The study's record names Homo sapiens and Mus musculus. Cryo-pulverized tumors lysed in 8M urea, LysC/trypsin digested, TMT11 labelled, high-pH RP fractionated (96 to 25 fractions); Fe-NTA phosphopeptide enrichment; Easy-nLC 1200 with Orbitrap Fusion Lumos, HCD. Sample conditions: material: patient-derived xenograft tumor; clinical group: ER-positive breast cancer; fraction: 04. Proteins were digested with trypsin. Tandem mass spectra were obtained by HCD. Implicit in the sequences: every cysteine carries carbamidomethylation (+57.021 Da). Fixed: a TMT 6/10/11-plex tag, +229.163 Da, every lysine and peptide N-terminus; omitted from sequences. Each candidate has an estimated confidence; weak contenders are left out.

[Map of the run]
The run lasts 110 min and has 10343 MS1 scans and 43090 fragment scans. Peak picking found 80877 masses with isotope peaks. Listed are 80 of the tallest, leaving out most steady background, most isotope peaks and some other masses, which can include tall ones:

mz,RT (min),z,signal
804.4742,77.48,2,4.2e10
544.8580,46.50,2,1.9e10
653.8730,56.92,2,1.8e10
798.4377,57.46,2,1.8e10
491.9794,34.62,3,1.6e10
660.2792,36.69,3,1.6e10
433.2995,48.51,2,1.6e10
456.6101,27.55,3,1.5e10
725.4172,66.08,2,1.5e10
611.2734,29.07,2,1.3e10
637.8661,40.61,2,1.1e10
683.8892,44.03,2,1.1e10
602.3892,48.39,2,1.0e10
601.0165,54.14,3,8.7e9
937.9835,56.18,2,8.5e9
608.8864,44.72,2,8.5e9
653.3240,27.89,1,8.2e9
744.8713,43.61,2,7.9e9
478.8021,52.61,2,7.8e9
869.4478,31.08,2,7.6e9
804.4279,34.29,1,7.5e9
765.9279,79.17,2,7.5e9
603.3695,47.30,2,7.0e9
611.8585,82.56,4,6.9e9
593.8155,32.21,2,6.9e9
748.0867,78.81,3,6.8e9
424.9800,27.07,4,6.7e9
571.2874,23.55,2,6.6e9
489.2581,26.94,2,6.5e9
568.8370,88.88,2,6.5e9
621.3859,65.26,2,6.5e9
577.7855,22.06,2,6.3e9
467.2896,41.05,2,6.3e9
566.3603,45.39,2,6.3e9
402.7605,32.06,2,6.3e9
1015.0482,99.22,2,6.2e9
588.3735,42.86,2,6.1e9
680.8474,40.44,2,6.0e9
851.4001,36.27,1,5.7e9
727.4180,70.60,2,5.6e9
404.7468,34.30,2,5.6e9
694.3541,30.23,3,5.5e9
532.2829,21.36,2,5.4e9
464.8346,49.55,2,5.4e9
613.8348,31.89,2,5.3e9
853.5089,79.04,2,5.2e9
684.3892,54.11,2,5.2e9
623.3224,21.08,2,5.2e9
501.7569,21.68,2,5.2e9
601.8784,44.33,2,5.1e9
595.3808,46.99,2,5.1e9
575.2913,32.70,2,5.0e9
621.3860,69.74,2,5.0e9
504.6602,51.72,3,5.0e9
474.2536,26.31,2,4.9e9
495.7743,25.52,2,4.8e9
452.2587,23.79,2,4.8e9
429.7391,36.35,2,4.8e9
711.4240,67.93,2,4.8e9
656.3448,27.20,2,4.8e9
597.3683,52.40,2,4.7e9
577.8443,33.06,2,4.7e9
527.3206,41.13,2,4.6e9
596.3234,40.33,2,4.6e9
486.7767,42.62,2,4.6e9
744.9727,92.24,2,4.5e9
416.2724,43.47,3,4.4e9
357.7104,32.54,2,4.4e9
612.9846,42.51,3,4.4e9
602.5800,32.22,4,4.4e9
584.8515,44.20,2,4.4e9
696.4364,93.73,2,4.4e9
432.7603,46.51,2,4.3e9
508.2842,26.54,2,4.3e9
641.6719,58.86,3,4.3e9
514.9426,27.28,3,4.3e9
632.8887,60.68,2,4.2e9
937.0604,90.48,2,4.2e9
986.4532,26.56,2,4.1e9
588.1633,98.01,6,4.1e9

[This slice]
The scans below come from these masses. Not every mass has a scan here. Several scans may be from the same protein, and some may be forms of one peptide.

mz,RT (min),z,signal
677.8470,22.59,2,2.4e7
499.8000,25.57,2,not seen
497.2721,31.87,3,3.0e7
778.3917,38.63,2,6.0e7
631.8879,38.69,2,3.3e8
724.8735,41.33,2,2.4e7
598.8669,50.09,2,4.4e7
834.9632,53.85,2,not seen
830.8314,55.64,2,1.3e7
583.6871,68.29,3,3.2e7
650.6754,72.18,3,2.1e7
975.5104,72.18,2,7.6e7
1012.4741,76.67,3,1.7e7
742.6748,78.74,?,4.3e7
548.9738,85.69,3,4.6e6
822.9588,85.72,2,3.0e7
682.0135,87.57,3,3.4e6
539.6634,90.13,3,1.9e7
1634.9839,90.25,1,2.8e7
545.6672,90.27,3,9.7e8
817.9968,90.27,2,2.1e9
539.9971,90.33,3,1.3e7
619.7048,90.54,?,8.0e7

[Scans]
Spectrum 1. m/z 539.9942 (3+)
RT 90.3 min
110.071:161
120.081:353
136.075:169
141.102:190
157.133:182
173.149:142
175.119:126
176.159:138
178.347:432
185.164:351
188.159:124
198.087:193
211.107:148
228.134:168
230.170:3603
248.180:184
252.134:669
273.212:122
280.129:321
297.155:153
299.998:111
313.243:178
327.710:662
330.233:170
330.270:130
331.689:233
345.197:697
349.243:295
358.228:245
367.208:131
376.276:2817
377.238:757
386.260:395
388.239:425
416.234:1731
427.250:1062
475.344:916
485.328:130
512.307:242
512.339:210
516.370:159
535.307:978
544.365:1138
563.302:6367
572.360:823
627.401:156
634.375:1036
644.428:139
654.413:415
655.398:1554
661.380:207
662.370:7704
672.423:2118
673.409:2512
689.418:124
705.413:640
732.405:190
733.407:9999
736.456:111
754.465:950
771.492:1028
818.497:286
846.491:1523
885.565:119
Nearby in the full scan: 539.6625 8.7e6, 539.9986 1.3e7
Potential peptides:
1. DAFVAIVQ(-17.03)SVK | 40%
2. anything else | 60%
From: Annexin A6 (ANXA6, P08133, Homo sapiens), if the peptide is right
Peak assignments:
120.081: immonium F
211.107: int(VQ(-17.03))
230.170: whole tag
345.197: b1
376.276: y1
388.239: a2
416.234: b2
475.344: y2
535.307: a3
544.365: y3-H2O
563.302: b3
634.375: a4
655.398: y4-H2O
662.370: b4
673.409: y4
705.413: a5
733.407: b5
754.465: y5-H2O
818.497: a6
846.491: b6
885.565: y6

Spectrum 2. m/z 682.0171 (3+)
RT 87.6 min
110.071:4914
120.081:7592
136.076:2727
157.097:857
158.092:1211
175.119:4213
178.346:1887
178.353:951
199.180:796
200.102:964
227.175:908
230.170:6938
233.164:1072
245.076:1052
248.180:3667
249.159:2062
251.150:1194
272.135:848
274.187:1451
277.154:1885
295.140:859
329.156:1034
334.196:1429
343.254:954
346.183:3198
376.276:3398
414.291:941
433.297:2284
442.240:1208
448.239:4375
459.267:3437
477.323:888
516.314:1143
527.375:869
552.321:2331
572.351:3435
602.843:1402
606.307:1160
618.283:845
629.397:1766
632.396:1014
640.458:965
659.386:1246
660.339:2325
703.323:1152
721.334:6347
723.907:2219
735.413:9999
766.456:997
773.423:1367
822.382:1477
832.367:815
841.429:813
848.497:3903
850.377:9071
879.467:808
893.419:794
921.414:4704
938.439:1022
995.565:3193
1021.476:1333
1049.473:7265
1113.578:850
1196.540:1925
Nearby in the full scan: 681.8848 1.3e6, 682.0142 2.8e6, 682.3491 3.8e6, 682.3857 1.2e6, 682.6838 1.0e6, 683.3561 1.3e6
Potential peptides:
1. W(+31.99)GTDEAQFIYILGNR | 90%
From: Annexin A6 (ANXA6, P08133, Homo sapiens)
Peak assignments:
120.081: immonium F
136.076: immonium Y
158.092: y1-NH3
175.119: y1
199.180: int(IL-CO)
200.102: int(AQ)
227.175: int(IL)
230.170: whole tag
245.076: int(DE)
249.159: int(IY-CO)
272.135: y2-NH3
277.154: int(IY)
329.156: y3-NH3
346.183: y3
442.240: y4-NH3
448.239: b1
459.267: y4
572.351: y5
606.307: b3
703.323: b4-H2O
721.334: b4
735.413: y6
822.382: a5
832.367: b5-H2O
848.497: y7
850.377: b5
893.419: a6
921.414: b6
995.565: y8
1021.476: a7
1049.473: b7
1196.540: b8

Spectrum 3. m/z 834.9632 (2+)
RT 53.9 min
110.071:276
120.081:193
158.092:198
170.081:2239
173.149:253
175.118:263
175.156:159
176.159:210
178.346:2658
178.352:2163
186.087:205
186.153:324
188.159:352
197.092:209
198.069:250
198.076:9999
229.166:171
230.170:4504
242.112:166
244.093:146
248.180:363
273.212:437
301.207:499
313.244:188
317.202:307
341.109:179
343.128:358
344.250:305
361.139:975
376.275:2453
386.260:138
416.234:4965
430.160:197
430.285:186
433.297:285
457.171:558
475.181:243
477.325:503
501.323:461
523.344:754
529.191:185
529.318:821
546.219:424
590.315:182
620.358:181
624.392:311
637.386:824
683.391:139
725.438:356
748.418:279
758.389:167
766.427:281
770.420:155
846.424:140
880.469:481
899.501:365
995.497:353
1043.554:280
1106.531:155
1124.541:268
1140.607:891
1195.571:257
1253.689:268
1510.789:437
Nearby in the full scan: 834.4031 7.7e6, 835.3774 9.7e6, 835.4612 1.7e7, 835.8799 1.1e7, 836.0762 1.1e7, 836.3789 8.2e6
Potential peptides:
1. ADLPGSSSTFTK | 99%
From: Sorbin and SH3 domain-containing protein 2 (Sorbs2, Q3UTJ2, Mus musculus)
Peak assignments:
120.081: immonium F
230.170: whole tag
242.112: int(PGS)
273.212: a1
301.207: b1
376.275: y1
416.234: b2
477.325: y2
501.323: a3
529.318: b3
624.392: y3
683.391: b5
725.438: y4
770.420: b6
899.501: y6
1043.554: y8
1140.607: y9
1253.689: y10

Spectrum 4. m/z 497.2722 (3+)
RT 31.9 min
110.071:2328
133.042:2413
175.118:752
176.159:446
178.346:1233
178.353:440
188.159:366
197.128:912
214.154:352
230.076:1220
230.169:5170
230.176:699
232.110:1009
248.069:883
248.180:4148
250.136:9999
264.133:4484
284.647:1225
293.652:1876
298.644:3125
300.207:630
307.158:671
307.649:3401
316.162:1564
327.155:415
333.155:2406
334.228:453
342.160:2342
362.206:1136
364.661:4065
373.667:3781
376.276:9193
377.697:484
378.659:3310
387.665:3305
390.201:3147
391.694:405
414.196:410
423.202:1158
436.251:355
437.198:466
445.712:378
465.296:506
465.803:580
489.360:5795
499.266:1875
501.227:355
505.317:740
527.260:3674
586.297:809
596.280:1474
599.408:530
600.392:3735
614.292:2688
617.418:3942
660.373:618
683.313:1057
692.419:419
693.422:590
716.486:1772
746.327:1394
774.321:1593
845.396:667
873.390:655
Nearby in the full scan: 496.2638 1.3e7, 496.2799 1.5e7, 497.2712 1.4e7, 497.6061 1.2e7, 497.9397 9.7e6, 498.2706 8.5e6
Potential peptides:
1. CHSCVQIK | 99%
From: Kelch domain-containing protein 10 (KLHDC10, Q6PID8, Homo sapiens)
Peak assignments:
110.071: immonium H
133.042: immonium C(cam)
230.169: whole tag
248.069: int(SC)
264.133: b2++
298.644: b3-H2O++
307.649: b3++
362.206: a1
376.276: y1
378.659: b4-H2O++
387.665: b4++
390.201: b1
437.198: b5++
489.360: y2
499.266: a2
501.227: b6++
527.260: b2
586.297: a3
596.280: b3-H2O
599.408: y3-H2O
600.392: y3-NH3
614.292: b3
617.418: y3
716.486: y4
746.327: a4
774.321: b4
845.396: a5
873.390: b5

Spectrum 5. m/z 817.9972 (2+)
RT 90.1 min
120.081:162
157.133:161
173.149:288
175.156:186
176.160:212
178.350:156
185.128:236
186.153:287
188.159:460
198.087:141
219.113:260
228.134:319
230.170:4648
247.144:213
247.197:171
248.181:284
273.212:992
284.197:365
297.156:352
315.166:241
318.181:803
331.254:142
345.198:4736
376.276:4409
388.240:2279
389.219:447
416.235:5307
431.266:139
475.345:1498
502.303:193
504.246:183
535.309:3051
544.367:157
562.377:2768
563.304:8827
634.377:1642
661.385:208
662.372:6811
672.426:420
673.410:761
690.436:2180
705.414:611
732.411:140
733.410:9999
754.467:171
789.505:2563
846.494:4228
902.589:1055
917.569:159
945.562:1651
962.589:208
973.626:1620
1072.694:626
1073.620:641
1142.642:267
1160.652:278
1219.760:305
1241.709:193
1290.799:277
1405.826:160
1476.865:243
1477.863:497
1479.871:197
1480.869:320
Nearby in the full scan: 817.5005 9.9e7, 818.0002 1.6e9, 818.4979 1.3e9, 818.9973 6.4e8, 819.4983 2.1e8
Potential peptides:
1. DAFVAIVQSVK | 99%
From: Annexin A6 (ANXA6, P08133, Homo sapiens)
Peak assignments:
120.081: immonium F
157.133: int(AI-CO)
185.128: int(AI)
219.113: int(AF)
228.134: int(VQ)
230.170: whole tag
247.144: int(FV)
284.197: int(VAI)
297.156: int(VQS-H2O)
315.166: int(VQS)
318.181: int(AFV)
345.198: b1
376.276: y1
388.240: a2
389.219: int(AFVA)
416.235: b2
431.266: int(FVAI)
475.345: y2
535.309: a3
544.367: y3-H2O
562.377: y3
563.304: b3
634.377: a4
662.372: b4
672.426: y4-H2O
673.410: y4-NH3
690.436: y4
705.414: a5
733.410: b5
789.505: y5
846.494: b6
902.589: y6
917.569: a7
945.562: b7
973.626: y7
1072.694: y8
1073.620: b8
1142.642: b9-H2O
1160.652: b9
1219.760: y9
1241.709: b10-H2O
1290.799: y10

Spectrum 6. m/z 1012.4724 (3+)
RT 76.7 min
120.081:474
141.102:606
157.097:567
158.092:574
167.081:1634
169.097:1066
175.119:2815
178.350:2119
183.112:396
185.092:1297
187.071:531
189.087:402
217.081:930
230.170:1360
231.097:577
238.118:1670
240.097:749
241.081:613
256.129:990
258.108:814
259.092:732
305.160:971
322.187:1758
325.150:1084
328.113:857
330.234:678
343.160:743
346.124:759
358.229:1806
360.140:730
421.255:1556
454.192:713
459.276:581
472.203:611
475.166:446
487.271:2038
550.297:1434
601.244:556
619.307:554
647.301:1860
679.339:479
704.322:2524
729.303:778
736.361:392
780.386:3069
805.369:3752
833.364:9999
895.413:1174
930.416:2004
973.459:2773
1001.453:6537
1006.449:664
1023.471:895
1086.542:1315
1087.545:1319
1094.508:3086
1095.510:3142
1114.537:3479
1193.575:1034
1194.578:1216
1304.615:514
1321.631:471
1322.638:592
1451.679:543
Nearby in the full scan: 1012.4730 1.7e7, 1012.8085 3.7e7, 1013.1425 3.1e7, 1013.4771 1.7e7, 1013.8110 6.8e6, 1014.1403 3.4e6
Potential peptides:
1. QECGEPALPSASEEQVAQDTEEVFR | 99%
From: Bcl-2 homologous antagonist/killer (BAK1, Q16611, Homo sapiens)
Peak assignments:
120.081: immonium F
141.102: int(PA-CO)
157.097: int(PS-CO)
158.092: y1-NH3
167.081: int(PS-H2O)
169.097: int(PA)
175.119: y1
185.092: int(PS)
187.071: int(GE)
189.087: int(SE-CO)
217.081: int(SE)
230.170: whole tag
231.097: int(TE)
238.118: int(PSA-H2O)
240.097: int(EQ-H2O)
241.081: int(EE-H2O)
256.129: int(PSA)
258.108: int(EQ)
259.092: int(EE)
305.160: y2-NH3
322.187: y2
328.113: int(SEE-H2O)
330.234: a1
343.160: int(PSAS)
346.124: int(SEE)
358.229: b1
360.140: int(TEE)
421.255: y3
459.276: a2
472.203: int(PSASE)
475.166: int(DTEE)
487.271: b2
550.297: y4
601.244: int(PSASEE)
619.307: a3
647.301: b3
679.339: y5
704.322: b4
780.386: y6
805.369: a5
833.364: b5
895.413: y7
930.416: b6
973.459: a7
1001.453: b7
1006.449: y8-NH3
1023.471: y8
1086.542: a8
1087.545: a8 13C
1094.508: y9
1095.510: y9 13C
1114.537: b8
1193.575: y10
1194.578: y10 13C
1304.615: y11-NH3
1321.631: y11
1322.638: y11 13C

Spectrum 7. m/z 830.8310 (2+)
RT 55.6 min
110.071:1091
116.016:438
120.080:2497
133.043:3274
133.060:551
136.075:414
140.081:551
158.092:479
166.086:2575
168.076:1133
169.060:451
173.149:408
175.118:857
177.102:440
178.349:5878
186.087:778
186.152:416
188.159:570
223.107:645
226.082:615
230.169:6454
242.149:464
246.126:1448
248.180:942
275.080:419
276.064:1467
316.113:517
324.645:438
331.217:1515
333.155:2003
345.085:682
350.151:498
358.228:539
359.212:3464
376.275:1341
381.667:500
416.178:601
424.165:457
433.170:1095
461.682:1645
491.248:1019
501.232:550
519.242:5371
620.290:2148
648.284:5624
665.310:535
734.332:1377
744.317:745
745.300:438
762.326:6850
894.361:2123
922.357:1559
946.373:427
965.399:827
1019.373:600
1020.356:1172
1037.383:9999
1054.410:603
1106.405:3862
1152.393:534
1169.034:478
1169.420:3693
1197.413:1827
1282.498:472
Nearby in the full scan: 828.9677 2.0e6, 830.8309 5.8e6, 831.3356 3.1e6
Potential peptides:
1. ECENCDCLQGF | 99%
From: Tubulin beta-3 chain (TUBB3, Q13509, Homo sapiens)
Peak assignments:
120.080: immonium F
133.043: immonium C(cam)
158.092: int(QG-CO)
166.086: y1
186.087: int(QG)
223.107: y2
230.169: whole tag
242.149: int(LQ)
275.080: int(NC)
276.064: int(CD)
331.217: a1
333.155: y3-H2O
359.212: b1
491.248: a2
501.232: b2-H2O
519.242: b2
620.290: a3
648.284: b3
734.332: a4
744.317: b4-H2O
745.300: b4-NH3
762.326: b4
894.361: a5
922.357: b5
1019.373: b6-H2O
1020.356: b6-NH3
1037.383: b6
1169.420: a7
1197.413: b7

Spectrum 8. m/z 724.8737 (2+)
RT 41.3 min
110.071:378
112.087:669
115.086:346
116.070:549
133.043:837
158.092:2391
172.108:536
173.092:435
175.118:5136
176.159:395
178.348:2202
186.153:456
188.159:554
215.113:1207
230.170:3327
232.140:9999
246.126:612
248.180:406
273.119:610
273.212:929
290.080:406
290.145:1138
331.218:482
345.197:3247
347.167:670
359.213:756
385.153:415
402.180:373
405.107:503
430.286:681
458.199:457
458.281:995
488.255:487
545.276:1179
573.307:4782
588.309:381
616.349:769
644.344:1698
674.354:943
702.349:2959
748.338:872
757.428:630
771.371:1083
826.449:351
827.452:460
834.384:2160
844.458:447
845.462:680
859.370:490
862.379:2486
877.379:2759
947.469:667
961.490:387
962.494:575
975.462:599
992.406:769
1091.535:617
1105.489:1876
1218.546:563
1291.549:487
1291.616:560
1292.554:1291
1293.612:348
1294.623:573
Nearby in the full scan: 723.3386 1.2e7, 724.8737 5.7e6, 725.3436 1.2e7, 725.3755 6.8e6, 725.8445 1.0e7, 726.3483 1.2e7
Potential peptides:
1. EEGVISVSEDR | 99%
From: WD repeat and FYVE domain-containing protein 2 (WDFY2, Q96P53, Homo sapiens)
Peak assignments:
112.087: immonium R-NH3
158.092: y1-NH3
175.118: y1
230.170: whole tag
273.119: y2-NH3
290.145: y2
331.218: a1
359.213: b1
488.255: b2
545.276: b3
616.349: a4
644.344: b4
757.428: b5
826.449: b6-H2O
844.458: b6
961.490: y9

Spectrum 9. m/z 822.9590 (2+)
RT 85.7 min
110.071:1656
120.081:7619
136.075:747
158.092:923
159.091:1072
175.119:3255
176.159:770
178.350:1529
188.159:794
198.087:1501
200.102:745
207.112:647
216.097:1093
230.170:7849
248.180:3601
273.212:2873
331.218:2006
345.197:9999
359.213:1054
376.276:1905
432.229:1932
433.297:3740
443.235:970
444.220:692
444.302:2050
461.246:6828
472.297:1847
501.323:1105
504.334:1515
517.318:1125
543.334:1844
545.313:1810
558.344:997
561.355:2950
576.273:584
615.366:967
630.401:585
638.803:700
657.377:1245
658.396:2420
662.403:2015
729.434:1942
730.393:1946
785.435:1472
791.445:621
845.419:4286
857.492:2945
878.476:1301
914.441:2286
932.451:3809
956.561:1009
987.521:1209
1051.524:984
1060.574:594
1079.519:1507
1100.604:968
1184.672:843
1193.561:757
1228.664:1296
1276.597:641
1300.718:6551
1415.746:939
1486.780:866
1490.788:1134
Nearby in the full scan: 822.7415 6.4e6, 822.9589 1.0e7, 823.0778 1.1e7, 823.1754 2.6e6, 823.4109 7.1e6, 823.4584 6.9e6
Potential peptides:
1. N(+0.98)SILAQVLDQSAR | 99%
From: Programmed cell death protein 5 (Pdcd5, P56812, Mus musculus)
Peak assignments:
158.092: y1-NH3
175.119: y1
230.170: whole tag
345.197: b1
432.229: b2
443.235: y4-H2O
444.220: y4-NH3
461.246: y4
517.318: a3
545.313: b3
576.273: y5
630.401: a4
658.396: b4
729.434: b5
857.492: b6
956.561: b7
987.521: y9
1100.604: y10
1184.672: b9
1300.718: y12

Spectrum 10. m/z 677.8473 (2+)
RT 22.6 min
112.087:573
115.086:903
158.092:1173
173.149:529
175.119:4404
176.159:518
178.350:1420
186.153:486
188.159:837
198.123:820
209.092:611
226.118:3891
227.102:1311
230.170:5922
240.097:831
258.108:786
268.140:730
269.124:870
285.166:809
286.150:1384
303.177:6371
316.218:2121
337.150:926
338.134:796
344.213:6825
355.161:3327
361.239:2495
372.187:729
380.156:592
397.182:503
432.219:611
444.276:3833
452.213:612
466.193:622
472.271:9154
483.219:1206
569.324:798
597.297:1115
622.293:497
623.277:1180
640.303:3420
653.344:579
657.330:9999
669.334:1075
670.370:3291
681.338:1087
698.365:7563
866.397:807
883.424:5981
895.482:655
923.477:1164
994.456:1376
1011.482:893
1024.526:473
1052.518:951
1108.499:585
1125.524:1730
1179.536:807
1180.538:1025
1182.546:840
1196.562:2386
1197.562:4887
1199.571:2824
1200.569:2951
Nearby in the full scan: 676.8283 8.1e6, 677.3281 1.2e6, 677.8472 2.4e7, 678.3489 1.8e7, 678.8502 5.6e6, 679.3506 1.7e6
Potential peptides:
1. NQPEPQEQR | 99%
From: PHD finger protein 1 (PHF1, O43189, Homo sapiens)
Peak assignments:
112.087: immonium R-NH3
158.092: y1-NH3
175.119: y1
198.123: int(QP-CO)
209.092: int(PE-H2O)
226.118: int(QP)
227.102: int(PE)
230.170: whole tag
240.097: int(QE-H2O)
258.108: int(QE)
285.166: y2-H2O
286.150: y2-NH3
303.177: y2
316.218: a1
337.150: int(QPE-H2O)
344.213: b1
355.161: int(QPE)
432.219: y3
444.276: a2
452.213: int(QPEP)
472.271: b2
483.219: int(PQEQ)
569.324: b3
640.303: y5-NH3
657.330: y5
669.334: precursor-NH3++
670.370: a4
681.338: b4-NH3
698.365: b4
866.397: y7-NH3
883.424: y7
895.482: a6
923.477: b6
994.456: y8-NH3
1011.482: y8
1024.526: a7
1052.518: b7

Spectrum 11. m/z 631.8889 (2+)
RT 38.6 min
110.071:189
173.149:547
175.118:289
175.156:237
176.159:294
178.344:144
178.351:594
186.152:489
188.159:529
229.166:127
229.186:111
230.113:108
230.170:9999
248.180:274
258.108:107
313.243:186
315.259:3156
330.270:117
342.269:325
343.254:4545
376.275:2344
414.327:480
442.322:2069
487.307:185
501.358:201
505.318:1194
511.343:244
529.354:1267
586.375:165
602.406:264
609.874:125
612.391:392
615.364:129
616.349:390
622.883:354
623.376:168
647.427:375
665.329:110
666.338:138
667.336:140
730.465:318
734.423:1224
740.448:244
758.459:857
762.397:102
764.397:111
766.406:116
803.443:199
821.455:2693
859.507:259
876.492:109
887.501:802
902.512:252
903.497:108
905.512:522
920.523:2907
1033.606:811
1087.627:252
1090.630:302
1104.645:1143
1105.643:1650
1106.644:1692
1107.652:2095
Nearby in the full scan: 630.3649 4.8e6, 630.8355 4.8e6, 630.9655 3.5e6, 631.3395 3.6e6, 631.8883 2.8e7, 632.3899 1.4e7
Potential peptides:
1. IVSTQEK | 70%
2. anything else | 30%
From: Dipeptidyl peptidase 9 (DPP9, Q86TI2, Homo sapiens), if the peptide is right
Peak assignments:
230.113: int(TQ)
230.170: whole tag
258.108: int(QE)
315.259: a1
343.254: b1
376.275: y1
414.327: a2
442.322: b2
487.307: y2-H2O
501.358: a3
505.318: y2
511.343: b3-H2O
529.354: b3
612.391: b4-H2O
615.364: y3-H2O
616.349: y3-NH3
622.883: precursor-H2O++
623.376: precursor-NH3++
730.465: a5
734.423: y4
740.448: b5-H2O
758.459: b5
803.443: y5-H2O
821.455: y5
859.507: a6
887.501: b6
902.512: y6-H2O
903.497: y6-NH3
920.523: y6

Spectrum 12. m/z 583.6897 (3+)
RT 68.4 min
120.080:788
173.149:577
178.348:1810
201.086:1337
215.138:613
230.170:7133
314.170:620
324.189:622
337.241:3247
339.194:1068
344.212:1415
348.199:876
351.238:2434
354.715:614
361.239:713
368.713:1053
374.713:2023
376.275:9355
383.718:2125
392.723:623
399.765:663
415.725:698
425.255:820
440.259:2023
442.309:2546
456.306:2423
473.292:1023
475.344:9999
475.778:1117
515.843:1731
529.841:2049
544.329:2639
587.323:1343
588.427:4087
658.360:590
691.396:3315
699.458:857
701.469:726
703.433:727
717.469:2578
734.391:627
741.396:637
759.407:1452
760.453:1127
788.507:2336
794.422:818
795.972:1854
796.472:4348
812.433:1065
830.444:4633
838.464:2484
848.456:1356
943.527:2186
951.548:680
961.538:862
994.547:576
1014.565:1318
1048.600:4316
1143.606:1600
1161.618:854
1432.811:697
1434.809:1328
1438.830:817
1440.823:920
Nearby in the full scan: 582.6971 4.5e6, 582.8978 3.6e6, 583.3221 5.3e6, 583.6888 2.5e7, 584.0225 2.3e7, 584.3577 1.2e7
Potential peptides:
1. NKPLFFAD(-18.01)K | 90%
From: Annexin A6 (ANXA6, P08133, Homo sapiens)
Peak assignments:
120.080: immonium F
230.170: whole tag
344.212: b1
351.238: b2++
376.275: y1
399.765: b3++
456.306: b4++
473.292: y2
529.841: b5++
544.329: y3
691.396: y4
701.469: b2
703.433: y8++
838.464: y5
951.548: y6
1048.600: y7

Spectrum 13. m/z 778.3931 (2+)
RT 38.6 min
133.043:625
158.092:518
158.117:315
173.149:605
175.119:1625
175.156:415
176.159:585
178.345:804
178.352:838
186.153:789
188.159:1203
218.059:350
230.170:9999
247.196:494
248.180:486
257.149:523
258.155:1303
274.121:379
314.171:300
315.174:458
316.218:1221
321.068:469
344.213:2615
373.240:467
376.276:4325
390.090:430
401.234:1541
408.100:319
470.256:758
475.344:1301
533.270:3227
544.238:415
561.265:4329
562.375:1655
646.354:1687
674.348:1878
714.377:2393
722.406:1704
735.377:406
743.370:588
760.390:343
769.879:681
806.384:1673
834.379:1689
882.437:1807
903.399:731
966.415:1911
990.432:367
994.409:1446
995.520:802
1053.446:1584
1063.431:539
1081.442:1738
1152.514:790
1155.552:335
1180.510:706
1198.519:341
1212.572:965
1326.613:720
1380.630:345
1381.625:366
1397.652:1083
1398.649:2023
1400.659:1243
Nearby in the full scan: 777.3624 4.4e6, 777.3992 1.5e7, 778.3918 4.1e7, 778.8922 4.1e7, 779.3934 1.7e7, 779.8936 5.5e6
Potential peptides:
1. NGCLCCSVK | 99%
From: Zinc-regulated GTPase metalloprotein activator 1E (ZNG1E, Q5RIA9, Homo sapiens) (or a close relative)
Peak assignments:
133.043: immonium C(cam)
218.059: int(GC)
230.170: whole tag
274.121: int(CL)
316.218: a1
321.068: int(CC)
344.213: b1
373.240: a2
376.276: y1
390.090: int(CCS-H2O)
401.234: b2
408.100: int(CCS)
475.344: y2
533.270: a3
544.238: b3-NH3
561.265: b3
562.375: y3
646.354: a4
674.348: b4
722.406: y4
769.879: precursor-NH3++
806.384: a5
834.379: b5
882.437: y5
966.415: a6
994.409: b6
995.520: y6
1053.446: a7
1063.431: b7-H2O
1081.442: b7
1152.514: a8
1155.552: y7
1180.510: b8
1212.572: y8

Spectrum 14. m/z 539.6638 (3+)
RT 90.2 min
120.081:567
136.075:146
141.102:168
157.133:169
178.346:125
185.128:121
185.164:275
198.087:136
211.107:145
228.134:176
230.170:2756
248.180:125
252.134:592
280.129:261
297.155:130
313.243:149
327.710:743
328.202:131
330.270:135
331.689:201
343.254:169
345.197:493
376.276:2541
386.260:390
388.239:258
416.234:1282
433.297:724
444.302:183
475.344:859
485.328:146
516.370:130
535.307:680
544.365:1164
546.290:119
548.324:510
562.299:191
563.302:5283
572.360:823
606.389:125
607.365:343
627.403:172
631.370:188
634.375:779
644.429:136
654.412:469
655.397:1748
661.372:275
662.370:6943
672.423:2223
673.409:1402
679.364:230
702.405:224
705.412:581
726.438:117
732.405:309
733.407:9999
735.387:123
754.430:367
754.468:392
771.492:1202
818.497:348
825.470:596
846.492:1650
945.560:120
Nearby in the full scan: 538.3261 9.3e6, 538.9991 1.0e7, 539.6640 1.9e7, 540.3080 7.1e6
Compared with scan 5, this peptide measures about 18.01 Da lighter. Recurring here: that scan's b2, b3, b4, b5, b6, b7, y1 and y2. Moved by the same mass: that scan's y3 to 544.365, y4 to 672.423, y5 to 771.492.
Potential peptides:
1. DAFVAIVQS(-18.01)VK | 90%
From: Annexin A6 (ANXA6, P08133, Homo sapiens)
Peak assignments:
120.081: immonium F
157.133: int(AI-CO)
185.128: int(AI)
198.087: int(QS(-18.01))
228.134: int(VQ)
230.170: whole tag
297.155: int(VQS(-18.01))
327.710: y4-H2O++
328.202: y4-NH3++
345.197: b1
376.276: y1
388.239: a2
416.234: b2
475.344: y2
535.307: a3
544.365: y3
563.302: b3
634.375: a4
654.412: y4-H2O
655.397: y4-NH3
662.370: b4
672.423: y4
705.412: a5
733.407: b5
754.468: y5-NH3
771.492: y5
818.497: a6
846.492: b6
945.560: b7

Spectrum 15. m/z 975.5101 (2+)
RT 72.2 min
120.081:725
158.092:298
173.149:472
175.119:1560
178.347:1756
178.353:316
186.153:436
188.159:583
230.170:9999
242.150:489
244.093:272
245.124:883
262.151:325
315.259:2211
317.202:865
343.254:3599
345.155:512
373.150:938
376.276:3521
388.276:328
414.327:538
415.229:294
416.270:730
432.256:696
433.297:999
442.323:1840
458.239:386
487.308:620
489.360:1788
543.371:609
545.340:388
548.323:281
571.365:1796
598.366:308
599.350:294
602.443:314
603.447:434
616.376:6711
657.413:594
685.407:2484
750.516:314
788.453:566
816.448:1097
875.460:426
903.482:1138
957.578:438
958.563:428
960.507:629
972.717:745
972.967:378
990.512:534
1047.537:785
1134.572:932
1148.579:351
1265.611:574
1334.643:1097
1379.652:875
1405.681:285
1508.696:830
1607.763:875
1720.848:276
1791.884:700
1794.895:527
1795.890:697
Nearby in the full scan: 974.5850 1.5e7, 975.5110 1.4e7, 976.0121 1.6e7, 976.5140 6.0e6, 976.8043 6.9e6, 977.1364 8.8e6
Potential peptides:
1. LVENMSSGTADALGLSR | 99%
From: PRKCA-binding protein (PICK1, Q9NRD5, Homo sapiens)
Peak assignments:
158.092: y1-NH3
175.119: y1
230.170: whole tag
242.150: int(ALG)
244.093: int(EN)
245.124: y2-NH3
262.151: y2
315.259: a1
343.254: b1
414.327: a2
415.229: y4-NH3
432.256: y4
442.323: b2
543.371: a3
545.340: y5
571.365: b3
598.366: y6-H2O
599.350: y6-NH3
616.376: y6
657.413: a4
685.407: b4
788.453: a5
816.448: b5
903.482: b6
960.507: y10
990.512: b7
1047.537: b8
1134.572: y12
1148.579: b9
1265.611: y13
1334.643: b11
1379.652: y14
1405.681: b12
1508.696: y15
1607.763: y16

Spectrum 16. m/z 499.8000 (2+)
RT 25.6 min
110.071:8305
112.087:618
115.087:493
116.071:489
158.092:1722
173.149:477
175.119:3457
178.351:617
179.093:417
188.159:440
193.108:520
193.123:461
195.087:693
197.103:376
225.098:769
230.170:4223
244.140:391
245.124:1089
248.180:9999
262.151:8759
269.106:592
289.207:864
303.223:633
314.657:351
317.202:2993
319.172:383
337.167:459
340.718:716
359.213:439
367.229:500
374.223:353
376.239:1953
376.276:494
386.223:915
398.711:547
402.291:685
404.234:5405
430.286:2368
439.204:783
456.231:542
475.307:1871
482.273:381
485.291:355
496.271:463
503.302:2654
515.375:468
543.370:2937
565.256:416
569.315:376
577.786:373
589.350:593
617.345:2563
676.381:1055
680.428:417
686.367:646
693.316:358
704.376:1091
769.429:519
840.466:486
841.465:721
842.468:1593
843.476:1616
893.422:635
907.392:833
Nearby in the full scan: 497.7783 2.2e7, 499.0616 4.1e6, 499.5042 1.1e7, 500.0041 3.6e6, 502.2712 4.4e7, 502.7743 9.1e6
Potential peptides:
1. SIIHGSR | 99%
From: Dipeptidyl peptidase 9 (DPP9, Q86TI2, Homo sapiens)
Peak assignments:
110.071: immonium H
112.087: immonium R-NH3
158.092: y1-NH3
175.119: y1
195.087: int(HG)
230.170: whole tag
244.140: y2-H2O
245.124: y2-NH3
262.151: y2
289.207: a1
317.202: b1
319.172: y3
340.718: b4++
402.291: a2
430.286: b2
439.204: y4-NH3
456.231: y4
515.375: a3
543.370: b3
569.315: y5
680.428: b4

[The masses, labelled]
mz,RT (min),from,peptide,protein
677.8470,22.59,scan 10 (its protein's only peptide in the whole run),NQPEPQEQR,PHF1 (rests on one peptide)
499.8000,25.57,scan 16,SIIHGSR,DPP9
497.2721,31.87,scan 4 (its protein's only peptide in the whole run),CHSCVQIK,KLHDC10 (rests on one peptide)
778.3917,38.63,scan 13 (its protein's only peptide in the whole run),NGCLCCSVK,ZNG1E (or a close relative) (rests on one peptide)
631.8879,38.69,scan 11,IVSTQEK (uncertain),"DPP9, if the peptide is right"
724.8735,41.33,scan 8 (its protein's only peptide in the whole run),EEGVISVSEDR,WDFY2 (rests on one peptide)
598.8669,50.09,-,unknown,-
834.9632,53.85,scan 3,ADLPGSSSTFTK,Sorbs2
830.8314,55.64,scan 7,ECENCDCLQGF,TUBB3
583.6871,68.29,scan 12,NKPLFFAD(-18.01)K,ANXA6
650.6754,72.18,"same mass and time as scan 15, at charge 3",LVENMSSGTADALGLSR,PICK1
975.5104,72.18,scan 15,LVENMSSGTADALGLSR,PICK1
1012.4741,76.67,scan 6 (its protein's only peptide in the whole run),QECGEPALPSASEEQVAQDTEEVFR,BAK1 (rests on one peptide)
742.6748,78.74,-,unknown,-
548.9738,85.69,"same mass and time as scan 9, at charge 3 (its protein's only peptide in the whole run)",N(+0.98)SILAQVLDQSAR,Pdcd5 (rests on one peptide)
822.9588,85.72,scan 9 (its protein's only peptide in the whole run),N(+0.98)SILAQVLDQSAR,Pdcd5 (rests on one peptide)
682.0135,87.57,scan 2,W(+31.99)GTDEAQFIYILGNR,ANXA6
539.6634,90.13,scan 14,DAFVAIVQS(-18.01)VK,ANXA6
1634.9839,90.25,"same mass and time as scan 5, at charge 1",DAFVAIVQSVK,ANXA6
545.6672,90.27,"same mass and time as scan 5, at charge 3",DAFVAIVQSVK,ANXA6
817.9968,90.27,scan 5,DAFVAIVQSVK,ANXA6
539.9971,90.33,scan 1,DAFVAIVQ(-17.03)SVK (only a guess),"ANXA6, if the peptide is right"
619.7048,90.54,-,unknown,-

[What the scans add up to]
- Scans 2, 5, 12 and 14: 3 peptides of Annexin A6 (ANXA6, P08133, Homo sapiens). These scans cover residues 192-206 and 588-607 of its 673 residues. Scan 1 may belong here too.